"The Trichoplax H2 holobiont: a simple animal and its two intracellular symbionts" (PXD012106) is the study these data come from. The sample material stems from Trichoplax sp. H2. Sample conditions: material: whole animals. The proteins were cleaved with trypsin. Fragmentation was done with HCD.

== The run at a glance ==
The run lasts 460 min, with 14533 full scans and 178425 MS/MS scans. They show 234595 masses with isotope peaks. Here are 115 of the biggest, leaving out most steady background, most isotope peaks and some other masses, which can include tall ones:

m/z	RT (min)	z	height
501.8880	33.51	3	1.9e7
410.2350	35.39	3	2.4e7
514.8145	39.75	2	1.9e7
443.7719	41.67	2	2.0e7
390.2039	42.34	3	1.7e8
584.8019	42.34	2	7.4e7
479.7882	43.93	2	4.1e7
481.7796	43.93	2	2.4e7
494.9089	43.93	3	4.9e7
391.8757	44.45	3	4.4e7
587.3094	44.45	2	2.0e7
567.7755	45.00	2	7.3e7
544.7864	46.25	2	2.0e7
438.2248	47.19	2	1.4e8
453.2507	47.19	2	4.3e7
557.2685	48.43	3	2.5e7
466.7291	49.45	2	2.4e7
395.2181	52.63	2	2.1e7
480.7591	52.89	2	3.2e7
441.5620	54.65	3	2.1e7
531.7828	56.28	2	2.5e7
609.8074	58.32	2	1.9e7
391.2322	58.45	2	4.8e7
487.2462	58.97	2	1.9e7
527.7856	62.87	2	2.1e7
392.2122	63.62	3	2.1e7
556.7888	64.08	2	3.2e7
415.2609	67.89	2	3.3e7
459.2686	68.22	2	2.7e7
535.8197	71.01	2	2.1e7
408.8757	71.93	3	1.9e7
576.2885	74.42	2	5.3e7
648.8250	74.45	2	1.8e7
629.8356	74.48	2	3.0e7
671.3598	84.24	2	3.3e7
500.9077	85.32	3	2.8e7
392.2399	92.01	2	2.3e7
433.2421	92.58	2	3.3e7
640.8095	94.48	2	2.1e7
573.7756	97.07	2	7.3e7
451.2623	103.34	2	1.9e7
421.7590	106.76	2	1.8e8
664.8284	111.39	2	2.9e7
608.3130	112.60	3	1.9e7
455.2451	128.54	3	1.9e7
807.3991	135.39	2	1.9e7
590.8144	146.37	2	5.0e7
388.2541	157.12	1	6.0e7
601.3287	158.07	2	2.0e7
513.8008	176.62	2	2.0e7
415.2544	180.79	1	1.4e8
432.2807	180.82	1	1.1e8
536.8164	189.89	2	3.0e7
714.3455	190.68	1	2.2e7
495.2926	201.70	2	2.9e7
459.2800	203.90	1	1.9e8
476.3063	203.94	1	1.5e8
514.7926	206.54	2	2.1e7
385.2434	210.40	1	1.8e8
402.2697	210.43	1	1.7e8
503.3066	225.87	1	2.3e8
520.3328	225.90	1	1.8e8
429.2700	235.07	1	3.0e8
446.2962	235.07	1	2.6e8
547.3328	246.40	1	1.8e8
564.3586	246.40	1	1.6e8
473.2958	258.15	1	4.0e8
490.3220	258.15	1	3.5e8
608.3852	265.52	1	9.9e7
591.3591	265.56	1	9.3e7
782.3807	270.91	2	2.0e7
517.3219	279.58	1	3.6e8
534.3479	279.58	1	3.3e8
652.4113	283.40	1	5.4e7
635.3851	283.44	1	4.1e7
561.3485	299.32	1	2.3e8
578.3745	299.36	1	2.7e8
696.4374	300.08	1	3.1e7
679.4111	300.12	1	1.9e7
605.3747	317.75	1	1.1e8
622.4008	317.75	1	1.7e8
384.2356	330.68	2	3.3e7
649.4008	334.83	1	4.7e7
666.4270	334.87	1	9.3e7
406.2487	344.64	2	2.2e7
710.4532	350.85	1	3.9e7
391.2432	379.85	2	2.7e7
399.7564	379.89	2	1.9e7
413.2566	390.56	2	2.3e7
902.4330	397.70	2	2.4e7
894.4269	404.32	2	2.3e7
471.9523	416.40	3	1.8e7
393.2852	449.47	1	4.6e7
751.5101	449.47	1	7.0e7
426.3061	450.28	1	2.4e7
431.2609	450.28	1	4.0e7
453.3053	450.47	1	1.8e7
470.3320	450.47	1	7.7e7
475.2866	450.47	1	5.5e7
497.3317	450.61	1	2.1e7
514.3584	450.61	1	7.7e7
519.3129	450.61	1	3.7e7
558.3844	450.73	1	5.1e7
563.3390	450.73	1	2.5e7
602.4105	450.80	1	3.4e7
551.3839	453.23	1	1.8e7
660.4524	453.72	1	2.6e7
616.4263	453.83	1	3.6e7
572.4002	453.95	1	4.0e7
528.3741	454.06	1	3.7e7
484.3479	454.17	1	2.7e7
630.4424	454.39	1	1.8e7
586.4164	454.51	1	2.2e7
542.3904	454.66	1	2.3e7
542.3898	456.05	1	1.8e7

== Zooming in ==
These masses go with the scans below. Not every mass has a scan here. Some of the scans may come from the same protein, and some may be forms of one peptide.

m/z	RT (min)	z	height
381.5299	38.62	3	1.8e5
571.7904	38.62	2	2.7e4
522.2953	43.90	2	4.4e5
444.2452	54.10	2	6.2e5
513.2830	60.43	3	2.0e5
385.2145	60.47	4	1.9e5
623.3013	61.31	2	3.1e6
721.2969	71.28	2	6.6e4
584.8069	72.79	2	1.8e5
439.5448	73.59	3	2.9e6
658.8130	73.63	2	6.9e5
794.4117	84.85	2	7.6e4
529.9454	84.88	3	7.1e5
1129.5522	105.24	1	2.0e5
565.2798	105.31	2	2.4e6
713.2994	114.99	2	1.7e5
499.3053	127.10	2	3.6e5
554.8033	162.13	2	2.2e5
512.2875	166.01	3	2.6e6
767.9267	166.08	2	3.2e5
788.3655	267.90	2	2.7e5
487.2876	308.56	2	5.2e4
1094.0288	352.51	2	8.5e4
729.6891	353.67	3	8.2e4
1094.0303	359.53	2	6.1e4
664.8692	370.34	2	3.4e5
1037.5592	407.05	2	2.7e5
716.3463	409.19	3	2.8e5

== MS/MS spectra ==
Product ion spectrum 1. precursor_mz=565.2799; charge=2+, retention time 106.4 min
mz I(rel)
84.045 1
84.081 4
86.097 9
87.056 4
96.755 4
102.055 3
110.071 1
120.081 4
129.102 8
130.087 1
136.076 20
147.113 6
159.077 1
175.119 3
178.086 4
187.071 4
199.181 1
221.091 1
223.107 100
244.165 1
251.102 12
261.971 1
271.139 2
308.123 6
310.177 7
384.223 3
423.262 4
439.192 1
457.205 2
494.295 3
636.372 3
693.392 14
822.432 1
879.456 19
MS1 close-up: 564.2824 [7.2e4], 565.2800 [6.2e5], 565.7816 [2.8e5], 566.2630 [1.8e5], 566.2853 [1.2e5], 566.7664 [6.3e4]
Fragment assignments: a2 = 223.107; imm(Y) = 136.076; y9 = 879.456; y7 = 693.392; b2 = 251.102; imm(L/I) = 86.097; y1-H2O = 129.102; y2 = 310.177; y1 = 147.113; b3 = 308.123; y3 = 423.262; imm(K-NH3) = 84.081; int. GE = 187.071; y4 = 494.295; y6 = 636.372; imm(E) = 102.055; int. GAAA = 271.139; int. GE-CO = 159.077; y8 = 822.432; int. YG = 221.091; imm(E-H2O) = 84.045; y1-NH3 = 130.087
Candidates, best first:
* SYGEGAAALYK (99%)

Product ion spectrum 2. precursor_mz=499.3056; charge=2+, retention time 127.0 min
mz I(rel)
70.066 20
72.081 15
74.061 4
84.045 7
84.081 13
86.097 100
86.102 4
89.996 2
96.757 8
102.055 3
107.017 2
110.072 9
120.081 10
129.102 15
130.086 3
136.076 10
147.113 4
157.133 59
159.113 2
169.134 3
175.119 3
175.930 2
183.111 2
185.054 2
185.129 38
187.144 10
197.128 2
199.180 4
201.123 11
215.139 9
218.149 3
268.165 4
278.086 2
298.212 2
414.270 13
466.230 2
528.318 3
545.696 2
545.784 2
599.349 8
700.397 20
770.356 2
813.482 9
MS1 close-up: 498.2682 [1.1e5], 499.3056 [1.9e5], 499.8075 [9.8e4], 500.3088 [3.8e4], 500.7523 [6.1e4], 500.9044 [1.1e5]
Fragment assignments: imm(L/I) = 86.097; a2 = 157.133; b2 = 185.129; y7 = 700.397; imm(P) = 70.066; y1-H2O = 129.102; imm(V) = 72.081; imm(K-NH3) = 84.081; y4 = 414.270; y2-NH3 = 201.123; int. LT-CO = 187.144; y8 = 813.482; int. LT = 215.139; y6 = 599.349; imm(T) = 74.061; int. PVA = 268.165; y1 = 147.113; y5 = 528.318; y2 = 218.149; y1-NH3 = 130.086; int. PV-CO = 169.134; b3 = 298.212; int. PV = 197.128
Candidates, best first:
* ALLTANPVAK (99%)

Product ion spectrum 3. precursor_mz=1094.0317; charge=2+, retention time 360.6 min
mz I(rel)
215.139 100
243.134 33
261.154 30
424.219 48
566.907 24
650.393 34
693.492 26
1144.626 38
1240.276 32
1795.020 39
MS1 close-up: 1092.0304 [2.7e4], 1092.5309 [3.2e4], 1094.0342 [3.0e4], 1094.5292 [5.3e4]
Fragment assignments: a2 = 215.139; y3 = 424.219; y5 = 650.393; b2 = 243.134; y2 = 261.154
Candidates, best first:
* EILNNDFQFETADLLYNK (60%)

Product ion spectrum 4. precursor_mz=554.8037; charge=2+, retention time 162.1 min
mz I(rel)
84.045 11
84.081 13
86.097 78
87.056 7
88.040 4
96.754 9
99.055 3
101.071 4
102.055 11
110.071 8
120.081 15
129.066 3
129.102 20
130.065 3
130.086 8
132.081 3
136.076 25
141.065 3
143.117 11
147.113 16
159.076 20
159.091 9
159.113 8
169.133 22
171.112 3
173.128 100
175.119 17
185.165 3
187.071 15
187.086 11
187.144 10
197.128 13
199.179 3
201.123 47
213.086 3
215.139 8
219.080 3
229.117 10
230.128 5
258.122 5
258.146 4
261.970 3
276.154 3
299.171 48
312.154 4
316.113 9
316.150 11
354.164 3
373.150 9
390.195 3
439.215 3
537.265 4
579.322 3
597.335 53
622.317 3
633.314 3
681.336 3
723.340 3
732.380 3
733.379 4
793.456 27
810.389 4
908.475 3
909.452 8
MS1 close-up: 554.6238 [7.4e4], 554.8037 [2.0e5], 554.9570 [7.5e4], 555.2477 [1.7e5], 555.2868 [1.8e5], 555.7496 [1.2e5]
Fragment assignments: a2 = 173.128; imm(L/I) = 86.097; y5 = 597.335; y5²⁺ = 299.171; b2 = 201.123; y7 = 793.456; int. PV-CO = 169.133; y1 = 175.119; int. PV = 197.128; b3 = 316.150; int. LD = 229.117; int. DPV = 312.154; imm(D) = 88.040; y8 = 908.475; int. DP = 213.086; y5-H2O = 579.322
Candidates, best first:
* SLDPVPPIDR (90%)

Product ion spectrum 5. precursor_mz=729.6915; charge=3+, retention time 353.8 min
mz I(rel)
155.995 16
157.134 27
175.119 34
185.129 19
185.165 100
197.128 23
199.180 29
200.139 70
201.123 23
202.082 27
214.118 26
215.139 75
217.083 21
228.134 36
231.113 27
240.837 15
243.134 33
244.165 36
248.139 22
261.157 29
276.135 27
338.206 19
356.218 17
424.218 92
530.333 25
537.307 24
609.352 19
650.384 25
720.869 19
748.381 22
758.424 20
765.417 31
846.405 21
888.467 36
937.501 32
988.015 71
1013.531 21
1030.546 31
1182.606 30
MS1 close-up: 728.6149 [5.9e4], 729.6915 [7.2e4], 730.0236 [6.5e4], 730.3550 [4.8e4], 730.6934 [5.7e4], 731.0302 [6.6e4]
Fragment assignments: y3 = 424.218; a2 = 215.139; b2 = 243.134; y8 = 937.501; y6 = 765.417; y2 = 261.157; y5 = 650.384; y4 = 537.307; y6-NH3 = 748.381; b7 = 846.405; b3-H2O = 338.206; b3 = 356.218
Candidates, best first:
* EILNNDFQFETADLLYNK (99%)

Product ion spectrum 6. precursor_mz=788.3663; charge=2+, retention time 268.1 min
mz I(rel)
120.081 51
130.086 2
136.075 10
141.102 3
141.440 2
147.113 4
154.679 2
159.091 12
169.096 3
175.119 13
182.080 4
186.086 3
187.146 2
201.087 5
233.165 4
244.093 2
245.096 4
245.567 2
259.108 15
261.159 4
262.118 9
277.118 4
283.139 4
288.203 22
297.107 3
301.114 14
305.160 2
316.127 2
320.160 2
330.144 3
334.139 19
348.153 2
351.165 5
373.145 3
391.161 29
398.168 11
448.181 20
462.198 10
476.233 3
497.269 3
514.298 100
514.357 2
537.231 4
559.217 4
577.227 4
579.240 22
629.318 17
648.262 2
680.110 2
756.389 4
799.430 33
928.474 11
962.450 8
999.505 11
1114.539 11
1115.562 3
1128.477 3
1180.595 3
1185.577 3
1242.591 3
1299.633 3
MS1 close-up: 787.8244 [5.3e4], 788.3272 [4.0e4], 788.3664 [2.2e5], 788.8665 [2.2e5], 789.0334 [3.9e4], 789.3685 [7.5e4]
Fragment assignments: y4 = 514.298; imm(F) = 120.081; y7 = 799.430; b4 = 391.161; y2 = 288.203; b3 = 334.139; y5 = 629.318; b2-H2O = 259.108; int. GGAD = 301.114; y1 = 175.119; y9 = 999.505; y8 = 928.474; y10 = 1114.539; b5 = 462.198; int. FGG = 262.118; int. AE = 201.087; b6-H2O = 559.217; b2 = 277.118; b6 = 577.227; y12 = 1242.591; y11 = 1185.577; y4-NH3 = 497.269; int. GGA = 186.086; int. GAD = 244.093; b7 = 648.262; b3-H2O = 316.127
Candidates, best first:
* [Acetyl]-SFGGADAEGLDPEIR (99%)

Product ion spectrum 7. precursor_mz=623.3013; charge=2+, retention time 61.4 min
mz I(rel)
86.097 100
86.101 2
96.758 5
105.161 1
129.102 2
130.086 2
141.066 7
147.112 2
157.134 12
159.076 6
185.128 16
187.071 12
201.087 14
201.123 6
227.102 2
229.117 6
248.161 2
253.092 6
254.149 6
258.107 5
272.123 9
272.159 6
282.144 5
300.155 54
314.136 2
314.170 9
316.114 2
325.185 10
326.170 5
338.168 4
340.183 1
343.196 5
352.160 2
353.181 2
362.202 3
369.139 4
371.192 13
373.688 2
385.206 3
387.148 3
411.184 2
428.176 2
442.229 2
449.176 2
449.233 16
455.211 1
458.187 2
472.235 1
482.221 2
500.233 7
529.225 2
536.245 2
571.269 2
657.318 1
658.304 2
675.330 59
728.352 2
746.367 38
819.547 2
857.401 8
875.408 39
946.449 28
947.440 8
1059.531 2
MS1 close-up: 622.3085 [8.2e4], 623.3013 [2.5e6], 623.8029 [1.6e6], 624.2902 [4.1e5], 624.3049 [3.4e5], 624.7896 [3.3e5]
Fragment assignments: imm(L/I) = 86.097; y6 = 675.330; b3 = 300.155; y8 = 875.408; y7 = 746.367; y9 = 946.449; y4 = 449.233; int. LA = 185.128; int. AE = 201.087; b4 = 371.192; int. LA-CO = 157.134; b2 = 187.071; int. AEA = 272.123; int. LAE = 314.170; y8-H2O = 857.401; b5 = 500.233; int. DL-CO = 201.123; int. DL = 229.117; a3 = 272.159; a2 = 159.076; a4 = 343.196; b3-H2O = 282.144; y6²⁺ = 338.168; y3 = 362.202; int. LAEA = 385.206; int. PESN = 428.176; b4-H2O = 353.181; y1 = 147.112; int. PE = 227.102; y10 = 1059.531; b6 = 571.269; y2 = 248.161; int. PESNT = 529.225; b5-H2O = 482.221; y7²⁺ = 373.688; y1-H2O = 129.102; int. PES = 314.136; y7-H2O = 728.352; y6-NH3 = 658.304; y1-NH3 = 130.086; y6-H2O = 657.318
Candidates, best first:
* ADLAEAPESNTK (99%)

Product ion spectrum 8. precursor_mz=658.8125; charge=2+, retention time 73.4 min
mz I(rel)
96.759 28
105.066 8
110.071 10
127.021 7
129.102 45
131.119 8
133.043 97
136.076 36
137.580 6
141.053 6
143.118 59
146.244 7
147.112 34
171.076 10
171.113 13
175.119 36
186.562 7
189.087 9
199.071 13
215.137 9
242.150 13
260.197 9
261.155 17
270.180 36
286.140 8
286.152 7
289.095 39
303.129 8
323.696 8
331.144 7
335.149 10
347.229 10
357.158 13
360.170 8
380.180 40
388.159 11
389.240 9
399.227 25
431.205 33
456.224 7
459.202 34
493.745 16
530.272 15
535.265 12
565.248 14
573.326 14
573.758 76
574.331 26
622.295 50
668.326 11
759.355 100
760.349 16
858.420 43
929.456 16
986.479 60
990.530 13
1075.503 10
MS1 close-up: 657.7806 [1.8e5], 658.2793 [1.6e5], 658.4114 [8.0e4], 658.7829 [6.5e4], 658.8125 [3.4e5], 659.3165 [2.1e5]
Fragment assignments: y6 = 759.355; imm(C(cam)) = 133.043; y10²⁺ = 573.758; y9 = 986.479; a2 = 143.118; y5 = 622.295; y7 = 858.420; y6²⁺ = 380.180; int. C[Carbamidomethyl]GA = 289.095; y1 = 175.119; b5 = 459.202; y3-NH3 = 431.205; y8 = 929.456; y9²⁺ = 493.745; y10-NH3²⁺ = 565.248; b2 = 171.113; y4 = 535.265; b4 = 388.159; y2 = 335.149; imm(H) = 110.071; a4 = 360.170; y8-H2O²⁺ = 456.224; b3 = 331.144
Candidates, best first:
* GLC[Carbamidomethyl]GAVHSSIC[Carbamidomethyl]R (99%)

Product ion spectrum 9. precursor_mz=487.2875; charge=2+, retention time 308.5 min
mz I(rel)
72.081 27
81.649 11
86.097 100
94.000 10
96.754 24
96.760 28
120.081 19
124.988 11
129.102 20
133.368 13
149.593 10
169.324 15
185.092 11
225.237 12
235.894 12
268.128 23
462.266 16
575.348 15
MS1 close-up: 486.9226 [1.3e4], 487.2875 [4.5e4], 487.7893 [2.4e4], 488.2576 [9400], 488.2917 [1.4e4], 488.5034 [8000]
Fragment assignments: imm(L/I) = 86.097; b3-H2O = 268.128; y4 = 462.266; y5 = 575.348; b2 = 185.092
Candidates, best first:
* [Acetyl]-AATLLSSLR (90%)

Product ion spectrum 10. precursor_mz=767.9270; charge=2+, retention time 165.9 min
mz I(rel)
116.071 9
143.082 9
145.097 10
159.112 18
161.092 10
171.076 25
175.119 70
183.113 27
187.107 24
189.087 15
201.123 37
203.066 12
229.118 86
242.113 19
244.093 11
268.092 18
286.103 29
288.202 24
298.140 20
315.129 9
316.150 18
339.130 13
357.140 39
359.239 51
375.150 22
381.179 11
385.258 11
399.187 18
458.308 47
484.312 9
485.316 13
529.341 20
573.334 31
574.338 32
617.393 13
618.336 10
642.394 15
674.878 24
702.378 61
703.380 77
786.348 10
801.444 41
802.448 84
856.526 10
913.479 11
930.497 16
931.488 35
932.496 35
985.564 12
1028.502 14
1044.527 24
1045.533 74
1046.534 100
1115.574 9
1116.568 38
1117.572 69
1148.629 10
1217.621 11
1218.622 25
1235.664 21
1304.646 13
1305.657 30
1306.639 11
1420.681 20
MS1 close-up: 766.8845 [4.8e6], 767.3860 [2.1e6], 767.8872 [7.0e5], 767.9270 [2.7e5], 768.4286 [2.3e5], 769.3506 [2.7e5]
Fragment assignments: y1 = 175.119; y10-NH3 = 1218.622; b2 = 187.107; y2 = 288.202; y11²⁺ = 674.878; y10 = 1235.664; a2 = 159.112; y5 = 642.394; y8 = 985.564; y3 = 385.258; y9 = 1148.629; y7 = 856.526; y10²⁺ = 618.336
Candidates, best first:
* SVISYETIKEPLR (99%)
Probably mixed in: IDSTANEVEDVAIR/2 at m/z 766.38, with b2 = 229.118; b3 = 316.150; y3 = 359.239; y4 = 458.308; y5 = 573.334; y6 = 702.378; y7 = 801.444; y9 = 1044.527; y10 = 1115.574

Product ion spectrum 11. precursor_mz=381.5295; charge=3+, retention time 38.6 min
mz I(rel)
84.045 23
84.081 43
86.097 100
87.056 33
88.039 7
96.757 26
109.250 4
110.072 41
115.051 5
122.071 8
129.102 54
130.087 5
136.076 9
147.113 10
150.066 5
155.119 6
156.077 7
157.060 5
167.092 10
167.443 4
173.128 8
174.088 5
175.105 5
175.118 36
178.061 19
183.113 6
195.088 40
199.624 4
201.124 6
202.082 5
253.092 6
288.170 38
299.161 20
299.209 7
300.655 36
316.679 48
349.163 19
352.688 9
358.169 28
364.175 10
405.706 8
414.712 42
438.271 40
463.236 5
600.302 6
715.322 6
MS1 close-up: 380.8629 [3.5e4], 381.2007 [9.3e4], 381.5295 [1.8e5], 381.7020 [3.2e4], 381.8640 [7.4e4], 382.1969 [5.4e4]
Fragment assignments: imm(L/I) = 86.097; imm(K-NH3) = 84.081; y6²⁺ = 414.712; imm(H) = 110.072; y1 = 175.118; y4²⁺ = 300.655; a1 = 87.056; y5²⁺ = 358.169; y5-H2O²⁺ = 349.163; int. SL-CO = 173.128; y6-H2O²⁺ = 405.706; imm(D) = 88.039; y4 = 600.302; int. SL-H2O = 183.113; int. DH = 253.092; y5 = 715.322; int. SL = 201.124; a2 = 174.088; b2 = 202.082; y3 = 463.236
Candidates, best first:
* NSLIDHC[Carbamidomethyl]KR (99%)

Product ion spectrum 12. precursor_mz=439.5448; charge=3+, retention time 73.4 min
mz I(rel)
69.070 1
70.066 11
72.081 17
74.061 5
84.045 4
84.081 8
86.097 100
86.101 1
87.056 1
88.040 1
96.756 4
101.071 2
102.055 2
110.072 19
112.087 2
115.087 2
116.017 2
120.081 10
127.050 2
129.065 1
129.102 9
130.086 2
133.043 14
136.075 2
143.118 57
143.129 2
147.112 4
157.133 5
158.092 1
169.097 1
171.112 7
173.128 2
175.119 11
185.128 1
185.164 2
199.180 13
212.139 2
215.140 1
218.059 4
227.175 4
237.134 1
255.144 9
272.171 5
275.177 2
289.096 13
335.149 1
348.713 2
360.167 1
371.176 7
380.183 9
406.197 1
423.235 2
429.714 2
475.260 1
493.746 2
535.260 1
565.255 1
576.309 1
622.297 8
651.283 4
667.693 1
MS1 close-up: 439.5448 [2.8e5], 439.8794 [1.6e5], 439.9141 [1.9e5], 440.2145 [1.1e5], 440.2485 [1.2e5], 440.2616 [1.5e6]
The same neutral mass as scan 8, in a different charge state and at about the same time. Recurring here: scan 8's b2, y1, y2, y4, y5, y6²⁺ and y9²⁺.
Fragment assignments: imm(L/I) = 86.097; a2 = 143.118; imm(H) = 110.072; imm(V) = 72.081; imm(C(cam)) = 133.043; int. C[Carbamidomethyl]GA = 289.096; y1 = 175.119; y6²⁺ = 380.183; y5 = 622.297; y6-H2O²⁺ = 371.176; b2 = 171.112; int. C[Carbamidomethyl]G = 218.059; y7²⁺ = 429.714; y9²⁺ = 493.746; imm(R-NH3) = 112.087; int. GA-CO = 101.071; y10-NH3²⁺ = 565.255; int. VH = 237.134; y2 = 335.149; y4 = 535.260; int. GA = 129.065; y1-NH3 = 158.092
Candidates, best first:
* GLC[Carbamidomethyl]GAVHSSIC[Carbamidomethyl]R (99%)

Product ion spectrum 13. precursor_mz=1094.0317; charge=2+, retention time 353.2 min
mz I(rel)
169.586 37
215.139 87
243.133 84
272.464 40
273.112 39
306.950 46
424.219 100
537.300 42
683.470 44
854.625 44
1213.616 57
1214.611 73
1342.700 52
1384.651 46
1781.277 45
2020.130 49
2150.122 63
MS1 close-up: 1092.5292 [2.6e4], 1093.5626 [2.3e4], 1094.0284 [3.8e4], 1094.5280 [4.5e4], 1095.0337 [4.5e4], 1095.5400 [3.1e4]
Same neutral mass as scan 5, in a different charge state. Recurring here: scan 5's b2, y3 and y4.
Fragment assignments: y3 = 424.219; a2 = 215.139; b2 = 243.133; y10+i = 1214.611; y10 = 1213.616; y4 = 537.300
Candidates, best first:
* EILNNDFQFETADLLYNK (60%)

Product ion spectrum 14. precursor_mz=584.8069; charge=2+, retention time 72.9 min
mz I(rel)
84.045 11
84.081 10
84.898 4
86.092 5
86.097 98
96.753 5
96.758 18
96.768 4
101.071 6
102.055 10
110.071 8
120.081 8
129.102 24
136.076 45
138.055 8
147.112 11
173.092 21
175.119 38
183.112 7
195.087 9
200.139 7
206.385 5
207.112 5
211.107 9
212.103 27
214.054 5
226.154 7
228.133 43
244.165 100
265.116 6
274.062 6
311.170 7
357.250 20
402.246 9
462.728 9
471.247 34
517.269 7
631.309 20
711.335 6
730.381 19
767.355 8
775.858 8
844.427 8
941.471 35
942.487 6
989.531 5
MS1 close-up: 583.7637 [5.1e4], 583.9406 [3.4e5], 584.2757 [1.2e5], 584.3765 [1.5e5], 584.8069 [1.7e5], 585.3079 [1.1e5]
Fragment assignments: imm(L/I) = 86.097; b2 = 228.133; y1 = 175.119; y8 = 941.471; y8²⁺ = 471.247; int. NP = 212.103; y5 = 631.309; y6 = 730.381; imm(Q-NH3) = 84.045; b2-NH3 = 211.107; y3 = 402.246; y8-NH3²⁺ = 462.728; b7 = 767.355; y7 = 844.427; int. PNV = 311.170; y4 = 517.269; a2 = 200.139; imm(Q) = 101.071
Candidates, best first:
* INPNVNDVQR (99%)

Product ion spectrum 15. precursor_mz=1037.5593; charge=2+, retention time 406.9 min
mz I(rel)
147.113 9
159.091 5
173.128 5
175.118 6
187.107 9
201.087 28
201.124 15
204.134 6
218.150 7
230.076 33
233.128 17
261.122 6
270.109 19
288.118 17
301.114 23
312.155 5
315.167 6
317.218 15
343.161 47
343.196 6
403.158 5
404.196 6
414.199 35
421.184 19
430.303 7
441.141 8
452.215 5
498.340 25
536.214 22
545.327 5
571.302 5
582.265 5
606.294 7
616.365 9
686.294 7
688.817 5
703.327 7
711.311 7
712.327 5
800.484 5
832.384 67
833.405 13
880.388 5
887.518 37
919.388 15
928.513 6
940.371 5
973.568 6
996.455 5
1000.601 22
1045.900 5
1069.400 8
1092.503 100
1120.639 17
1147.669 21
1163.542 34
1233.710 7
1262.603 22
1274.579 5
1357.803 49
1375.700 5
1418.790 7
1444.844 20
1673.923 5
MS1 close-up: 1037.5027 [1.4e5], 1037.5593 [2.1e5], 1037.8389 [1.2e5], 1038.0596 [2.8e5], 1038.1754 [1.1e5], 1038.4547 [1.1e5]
Fragment assignments: y13 = 1357.803; y9 = 887.518; b2 = 201.087; y10 = 1000.601; y11 = 1147.669; y14 = 1444.844; b3-H2O = 270.109; b3 = 288.118; y3 = 317.218; y2-NH3 = 201.124; y1 = 147.113; y6 = 616.365; y2 = 218.150; y4 = 430.303; int. SALA = 343.196; int. SLN = 315.167; y18-H2O²⁺ = 928.513; y8 = 800.484; y5 = 545.327; y16 = 1673.923
Candidates, best first:
* AESLNDSPLFISALADIVAK (99%)
Probably mixed in: NDIANDFELQNFAEILVAPYPEGC[Carbamidomethyl]EIK/3 at m/z 1037.17, with b2 = 230.076; b3 = 343.161; b4 = 414.199; y5 = 606.294; y7 = 832.384; y9 = 1092.503; y10 = 1163.542; y11 = 1262.603; y12 = 1375.700

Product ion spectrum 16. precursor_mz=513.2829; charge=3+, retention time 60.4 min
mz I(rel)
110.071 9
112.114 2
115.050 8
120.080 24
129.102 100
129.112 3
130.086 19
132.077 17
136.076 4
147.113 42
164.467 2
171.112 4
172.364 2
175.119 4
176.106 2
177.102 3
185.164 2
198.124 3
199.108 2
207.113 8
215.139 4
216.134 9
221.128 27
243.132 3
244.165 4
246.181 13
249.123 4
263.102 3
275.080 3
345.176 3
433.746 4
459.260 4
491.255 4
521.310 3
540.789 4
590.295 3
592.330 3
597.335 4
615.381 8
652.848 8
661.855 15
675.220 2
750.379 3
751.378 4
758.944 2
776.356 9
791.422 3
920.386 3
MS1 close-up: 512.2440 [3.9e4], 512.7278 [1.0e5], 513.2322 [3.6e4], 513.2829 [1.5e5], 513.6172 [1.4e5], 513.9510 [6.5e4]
Fragment assignments: y1-H2O = 129.102; y1 = 147.113; y1-NH3 = 130.086; y12²⁺ = 661.855; y2 = 246.181; imm(H) = 110.071; b2 = 216.134; y12-H2O²⁺ = 652.848; y6 = 615.381; y11²⁺ = 597.335; y9²⁺ = 491.255; y10²⁺ = 540.789; y8²⁺ = 433.746; b3 = 345.176; b11²⁺ = 590.295; b2-H2O = 198.124; b2-NH3 = 199.108
Candidates, best first:
* SKELVDNHGQALVK (99%)

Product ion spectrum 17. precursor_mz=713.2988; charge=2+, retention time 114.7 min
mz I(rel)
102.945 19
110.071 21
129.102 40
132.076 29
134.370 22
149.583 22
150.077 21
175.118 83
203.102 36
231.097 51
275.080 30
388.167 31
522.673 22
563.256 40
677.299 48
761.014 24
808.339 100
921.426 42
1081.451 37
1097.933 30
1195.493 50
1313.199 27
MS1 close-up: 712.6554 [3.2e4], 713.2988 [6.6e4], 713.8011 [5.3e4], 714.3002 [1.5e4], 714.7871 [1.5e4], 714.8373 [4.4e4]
Fragment assignments: y6 = 808.339; y1 = 175.118; b2 = 231.097; y9 = 1195.493; y5 = 677.299; y7 = 921.426; y4 = 563.256; y8 = 1081.451; a2 = 203.102; int. NC[Carbamidomethyl] = 275.080
Candidates, best first:
* TENC[Carbamidomethyl]LMNC[Carbamidomethyl]VER (99%)

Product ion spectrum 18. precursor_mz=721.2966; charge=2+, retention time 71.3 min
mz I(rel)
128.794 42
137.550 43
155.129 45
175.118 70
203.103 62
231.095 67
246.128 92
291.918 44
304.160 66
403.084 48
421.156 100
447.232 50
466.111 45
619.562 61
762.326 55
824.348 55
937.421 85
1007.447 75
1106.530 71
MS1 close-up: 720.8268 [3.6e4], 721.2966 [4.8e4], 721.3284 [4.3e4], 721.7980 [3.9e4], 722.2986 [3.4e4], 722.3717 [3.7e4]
Compared with scan 17, the neutral mass is about 16.00 Da heavier. The peaks in common include that scan's b2 and y1. Moved by the same mass: that scan's y6 to 824.348, y7 to 937.421.
Fragment assignments: int. C[Carbamidomethyl]LM[Oxidation] = 421.156; y7 = 937.421; y1 = 175.118; b2 = 231.095; y2 = 304.160; a2 = 203.103; y6 = 824.348
Candidates, best first:
* TENC[Carbamidomethyl]LM[Oxidation]NC[Carbamidomethyl]VER (99%)

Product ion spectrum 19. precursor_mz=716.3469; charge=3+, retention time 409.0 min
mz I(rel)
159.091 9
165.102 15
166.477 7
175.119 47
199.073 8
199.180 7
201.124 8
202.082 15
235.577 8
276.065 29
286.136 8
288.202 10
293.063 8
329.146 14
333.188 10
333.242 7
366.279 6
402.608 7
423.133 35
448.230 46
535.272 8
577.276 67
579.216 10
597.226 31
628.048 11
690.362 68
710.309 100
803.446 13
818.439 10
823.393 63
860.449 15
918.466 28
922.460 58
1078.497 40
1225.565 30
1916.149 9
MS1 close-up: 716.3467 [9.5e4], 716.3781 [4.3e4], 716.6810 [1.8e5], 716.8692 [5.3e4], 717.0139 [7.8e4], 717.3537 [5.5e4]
Fragment assignments: b7 = 710.309; y5 = 690.362; y4 = 577.276; b8 = 823.393; b9 = 922.460; y1 = 175.119; y3 = 448.230; y8 = 1078.497; int. FC[Carbamidomethyl]D = 423.133; b6 = 597.226; y9 = 1225.565; int. C[Carbamidomethyl]D = 276.065; y7 = 918.466; y6 = 803.446; y2 = 288.202; b6-H2O = 579.216; b10²⁺ = 535.272
Candidates, best first:
* DAHDSALIVFC[Carbamidomethyl]DLIEC[Carbamidomethyl]IR (99%)

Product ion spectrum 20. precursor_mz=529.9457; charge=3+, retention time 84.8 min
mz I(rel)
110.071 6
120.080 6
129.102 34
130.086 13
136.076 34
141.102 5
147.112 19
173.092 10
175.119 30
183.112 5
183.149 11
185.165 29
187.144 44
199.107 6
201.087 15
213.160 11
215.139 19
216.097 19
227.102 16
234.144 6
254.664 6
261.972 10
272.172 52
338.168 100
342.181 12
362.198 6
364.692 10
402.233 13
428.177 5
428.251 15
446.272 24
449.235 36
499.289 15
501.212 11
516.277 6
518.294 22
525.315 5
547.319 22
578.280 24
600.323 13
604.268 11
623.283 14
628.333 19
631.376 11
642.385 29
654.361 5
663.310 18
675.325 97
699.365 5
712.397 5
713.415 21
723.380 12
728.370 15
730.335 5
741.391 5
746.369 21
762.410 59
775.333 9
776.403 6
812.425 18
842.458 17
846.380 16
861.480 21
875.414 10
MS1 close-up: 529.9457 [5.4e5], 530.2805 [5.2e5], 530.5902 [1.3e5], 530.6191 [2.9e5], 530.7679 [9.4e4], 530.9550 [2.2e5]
Against scan 7, the neutral mass is about 342.23 Da heavier. Shared peaks include that scan's y1, y3, y4, y6, y6²⁺, y7 and y8. Shifted by that mass: scan 7's b3 to 642.385 (b6 here), b4 to 713.415 (b7 here), b5 to 842.458 (b8 here).
Fragment assignments: y6²⁺ = 338.168; y6 = 675.325; a2 = 187.144; y4 = 449.235; y1-H2O = 129.102; b6 = 642.385; y5 = 578.280; y7 = 746.369; b7 = 713.415; b2 = 215.139; y1 = 147.112; int. NT = 216.097; b8 = 842.458; int. PE = 227.102; y7-H2O = 728.370; int. IKAD = 428.251; int. AE = 201.087; y1-NH3 = 130.086; y8 = 875.414; y3-NH3²⁺ = 173.092; int. PE-CO = 199.107; y3 = 362.198; int. PESN = 428.177
Candidates, best first:
* TIKADLAEAPESNTK (99%)
Probably mixed in: M[Oxidation]NKPIQVSGATGTLR/3 at m/z 530.29, with y1 = 175.119; y4 = 446.272; y5 = 547.319; y8 = 762.410; y9 = 861.480

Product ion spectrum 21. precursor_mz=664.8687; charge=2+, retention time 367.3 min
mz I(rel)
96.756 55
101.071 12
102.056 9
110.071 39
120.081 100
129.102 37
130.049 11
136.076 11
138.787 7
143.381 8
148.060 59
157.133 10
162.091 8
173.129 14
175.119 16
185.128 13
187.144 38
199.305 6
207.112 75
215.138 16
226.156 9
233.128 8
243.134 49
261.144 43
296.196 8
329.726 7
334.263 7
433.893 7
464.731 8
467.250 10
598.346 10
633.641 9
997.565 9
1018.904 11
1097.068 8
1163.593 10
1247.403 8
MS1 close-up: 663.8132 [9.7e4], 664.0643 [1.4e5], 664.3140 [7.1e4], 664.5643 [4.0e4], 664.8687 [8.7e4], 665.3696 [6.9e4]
Fragment assignments: y1 = 148.060; b2 = 243.134; y2 = 261.144; a2 = 215.138; y1-H2O = 130.049; b5 = 598.346; b4-H2O = 467.250; a1 = 102.056; b10 = 997.565
Candidates, best first:
* ELIEIISGAAALE (90%)

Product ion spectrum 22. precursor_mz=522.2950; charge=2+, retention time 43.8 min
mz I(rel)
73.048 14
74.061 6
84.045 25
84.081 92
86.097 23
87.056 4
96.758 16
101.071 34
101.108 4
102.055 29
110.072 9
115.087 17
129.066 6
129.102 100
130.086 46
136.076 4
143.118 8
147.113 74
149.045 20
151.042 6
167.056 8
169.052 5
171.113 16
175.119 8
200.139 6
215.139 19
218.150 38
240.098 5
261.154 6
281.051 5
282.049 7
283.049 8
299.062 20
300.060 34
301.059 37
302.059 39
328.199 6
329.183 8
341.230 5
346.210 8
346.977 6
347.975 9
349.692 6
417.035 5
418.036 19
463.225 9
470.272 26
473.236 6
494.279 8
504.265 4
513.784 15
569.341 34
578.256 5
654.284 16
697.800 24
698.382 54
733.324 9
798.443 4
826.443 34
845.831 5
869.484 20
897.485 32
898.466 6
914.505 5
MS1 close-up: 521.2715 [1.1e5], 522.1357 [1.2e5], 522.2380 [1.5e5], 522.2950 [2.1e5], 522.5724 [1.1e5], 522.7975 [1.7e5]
Fragment assignments: y1-H2O = 129.102; imm(K-NH3) = 84.081; y1 = 147.113; b6 = 698.382; y1-NH3 = 130.086; y2 = 218.150; imm(Q) = 101.071; b5 = 569.341; b7 = 826.443; b8 = 897.485; imm(E) = 102.055; b4 = 470.272; imm(E-H2O) = 84.045; imm(L/I) = 86.097; a8 = 869.484; precursor-NH3²⁺ = 513.784; y3 = 346.210; y3-NH3 = 329.183; b6²⁺ = 349.692; y3-H2O = 328.199; y2-H2O = 200.139; b3 = 341.230; y7-H2O = 798.443; imm(K) = 101.108
Candidates, best first:
* RALEVEQAK (99%)

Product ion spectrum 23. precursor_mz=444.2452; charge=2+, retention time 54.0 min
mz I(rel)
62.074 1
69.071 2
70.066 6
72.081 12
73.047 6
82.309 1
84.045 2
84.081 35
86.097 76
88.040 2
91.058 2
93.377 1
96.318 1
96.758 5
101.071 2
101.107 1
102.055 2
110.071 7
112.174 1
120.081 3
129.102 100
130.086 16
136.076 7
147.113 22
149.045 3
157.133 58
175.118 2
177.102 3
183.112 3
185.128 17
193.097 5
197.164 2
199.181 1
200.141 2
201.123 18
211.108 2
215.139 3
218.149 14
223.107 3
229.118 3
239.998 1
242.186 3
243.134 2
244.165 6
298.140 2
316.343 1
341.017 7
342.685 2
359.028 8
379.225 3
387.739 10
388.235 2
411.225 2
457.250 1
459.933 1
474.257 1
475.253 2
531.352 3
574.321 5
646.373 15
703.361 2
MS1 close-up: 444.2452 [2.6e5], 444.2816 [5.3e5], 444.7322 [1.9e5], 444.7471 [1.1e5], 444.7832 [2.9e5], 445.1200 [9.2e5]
Compared with scan 22, this peptide measures about 156.10 Da lighter. Recurring here: scan 22's y1 and y2. Moved by the same mass: scan 22's b3 to 185.128 (b2 here).
Fragment assignments: y1-H2O = 129.102; imm(L/I) = 86.097; a2 = 157.133; imm(K-NH3) = 84.081; y1 = 147.113; y2-NH3 = 201.123; b2 = 185.128; y1-NH3 = 130.086; y2 = 218.149; imm(V) = 72.081; y5 = 574.321; int. LE-CO = 215.139; int. EV = 229.118; y6 = 703.361; imm(E-H2O) = 84.045; y4 = 475.253; imm(E) = 102.055; y2-H2O = 200.141; int. LE = 243.134; int. EV-H2O = 211.108; imm(Q) = 101.071; imm(K) = 101.107
Candidates, best first:
* ALEVEQAK (98%)

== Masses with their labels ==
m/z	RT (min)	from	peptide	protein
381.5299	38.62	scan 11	NSLIDHC[Carbamidomethyl]KR	Importin N-terminal domain-containing protein (B3RSY5)
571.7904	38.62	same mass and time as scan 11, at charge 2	NSLIDHC[Carbamidomethyl]KR	Importin N-terminal domain-containing protein (B3RSY5)
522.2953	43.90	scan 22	RALEVEQAK	Mitochondrial import inner membrane translocase subunit (B3RXF1)
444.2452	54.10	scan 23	ALEVEQAK	Mitochondrial import inner membrane translocase subunit (B3RXF1)
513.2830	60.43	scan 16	SKELVDNHGQALVK	Importin N-terminal domain-containing protein (B3RSY5)
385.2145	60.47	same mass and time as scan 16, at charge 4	SKELVDNHGQALVK	Importin N-terminal domain-containing protein (B3RSY5)
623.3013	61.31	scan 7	ADLAEAPESNTK	ATP synthase subunit gamma (B3RI33)
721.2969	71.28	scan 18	TENC[Carbamidomethyl]LM[Oxidation]NC[Carbamidomethyl]VER	Mitochondrial import inner membrane translocase subunit (B3RXF1)
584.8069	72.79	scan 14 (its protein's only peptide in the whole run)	INPNVNDVQR	Uncharacterized protein (B3S6Z1) (rests on one peptide)
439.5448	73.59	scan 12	GLC[Carbamidomethyl]GAVHSSIC[Carbamidomethyl]R	ATP synthase subunit gamma (B3RI33)
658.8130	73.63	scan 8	GLC[Carbamidomethyl]GAVHSSIC[Carbamidomethyl]R	ATP synthase subunit gamma (B3RI33)
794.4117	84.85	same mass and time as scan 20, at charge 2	TIKADLAEAPESNTK	ATP synthase subunit gamma (B3RI33)
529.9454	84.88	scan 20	TIKADLAEAPESNTK	ATP synthase subunit gamma (B3RI33)
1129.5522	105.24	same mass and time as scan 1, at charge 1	SYGEGAAALYK	ATP synthase subunit gamma (B3RI33)
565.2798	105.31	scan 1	SYGEGAAALYK	ATP synthase subunit gamma (B3RI33)
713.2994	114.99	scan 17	TENC[Carbamidomethyl]LMNC[Carbamidomethyl]VER	Mitochondrial import inner membrane translocase subunit (B3RXF1)
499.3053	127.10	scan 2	ALLTANPVAK	Uridine 5'-monophosphate synthase (B3RJP1)
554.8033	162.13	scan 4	SLDPVPPIDR	Importin N-terminal domain-containing protein (B3RSY5)
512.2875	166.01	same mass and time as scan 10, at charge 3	SVISYETIKEPLR	ATP synthase subunit gamma (B3RI33)
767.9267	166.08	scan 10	SVISYETIKEPLR	ATP synthase subunit gamma (B3RI33)
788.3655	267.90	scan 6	[Acetyl]-SFGGADAEGLDPEIR	Mitochondrial import inner membrane translocase subunit (B3RXF1)
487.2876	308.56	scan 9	[Acetyl]-AATLLSSLR	Uridine 5'-monophosphate synthase (B3RJP1)
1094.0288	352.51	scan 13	EILNNDFQFETADLLYNK (uncertain)	ATP synthase subunit gamma (B3RI33), if the peptide is right
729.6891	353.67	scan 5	EILNNDFQFETADLLYNK	ATP synthase subunit gamma (B3RI33)
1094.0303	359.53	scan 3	EILNNDFQFETADLLYNK (uncertain)	ATP synthase subunit gamma (B3RI33), if the peptide is right
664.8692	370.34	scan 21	ELIEIISGAAALE	ATP synthase subunit gamma (B3RI33)
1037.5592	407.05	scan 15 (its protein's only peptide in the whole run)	AESLNDSPLFISALADIVAK	Ferrochelatase (B3RU18) (rests on one peptide)
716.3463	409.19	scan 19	DAHDSALIVFC[Carbamidomethyl]DLIEC[Carbamidomethyl]IR	Importin N-terminal domain-containing protein (B3RSY5)

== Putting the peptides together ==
- Scans 1, 5, 7, 8, 10, 12, 20 and 21: 7 peptides of ATP synthase subunit gamma (TRIADDRAFT_63188, B3RI33, Trichoplax adhaerens). These scans cover residues 44-54, 77-103, 146-163, 166-178 and 260-272 of its 272 residues. Scans 3 and 13 may belong here too.
- Scans 2 and 9: 2 peptides of Uridine 5'-monophosphate synthase (TRIADDRAFT_51535, B3RJP1, Trichoplax adhaerens). These scans cover residues 2-10 and 233-242 of its 480 residues.
- Scans 4, 11, 16 and 19: 4 peptides of Importin N-terminal domain-containing protein (TRIADDRAFT_54772, B3RSY5, Trichoplax adhaerens). These scans cover residues 85-93, 611-620, 796-813 and 828-841 of its 917 residues.
- Scans 6, 17, 18, 22 and 23: 4 peptides of Mitochondrial import inner membrane translocase subunit (TRIADDRAFT_24994, B3RXF1, Trichoplax adhaerens). These scans cover residues 2-25 and 55-65 of its 87 residues.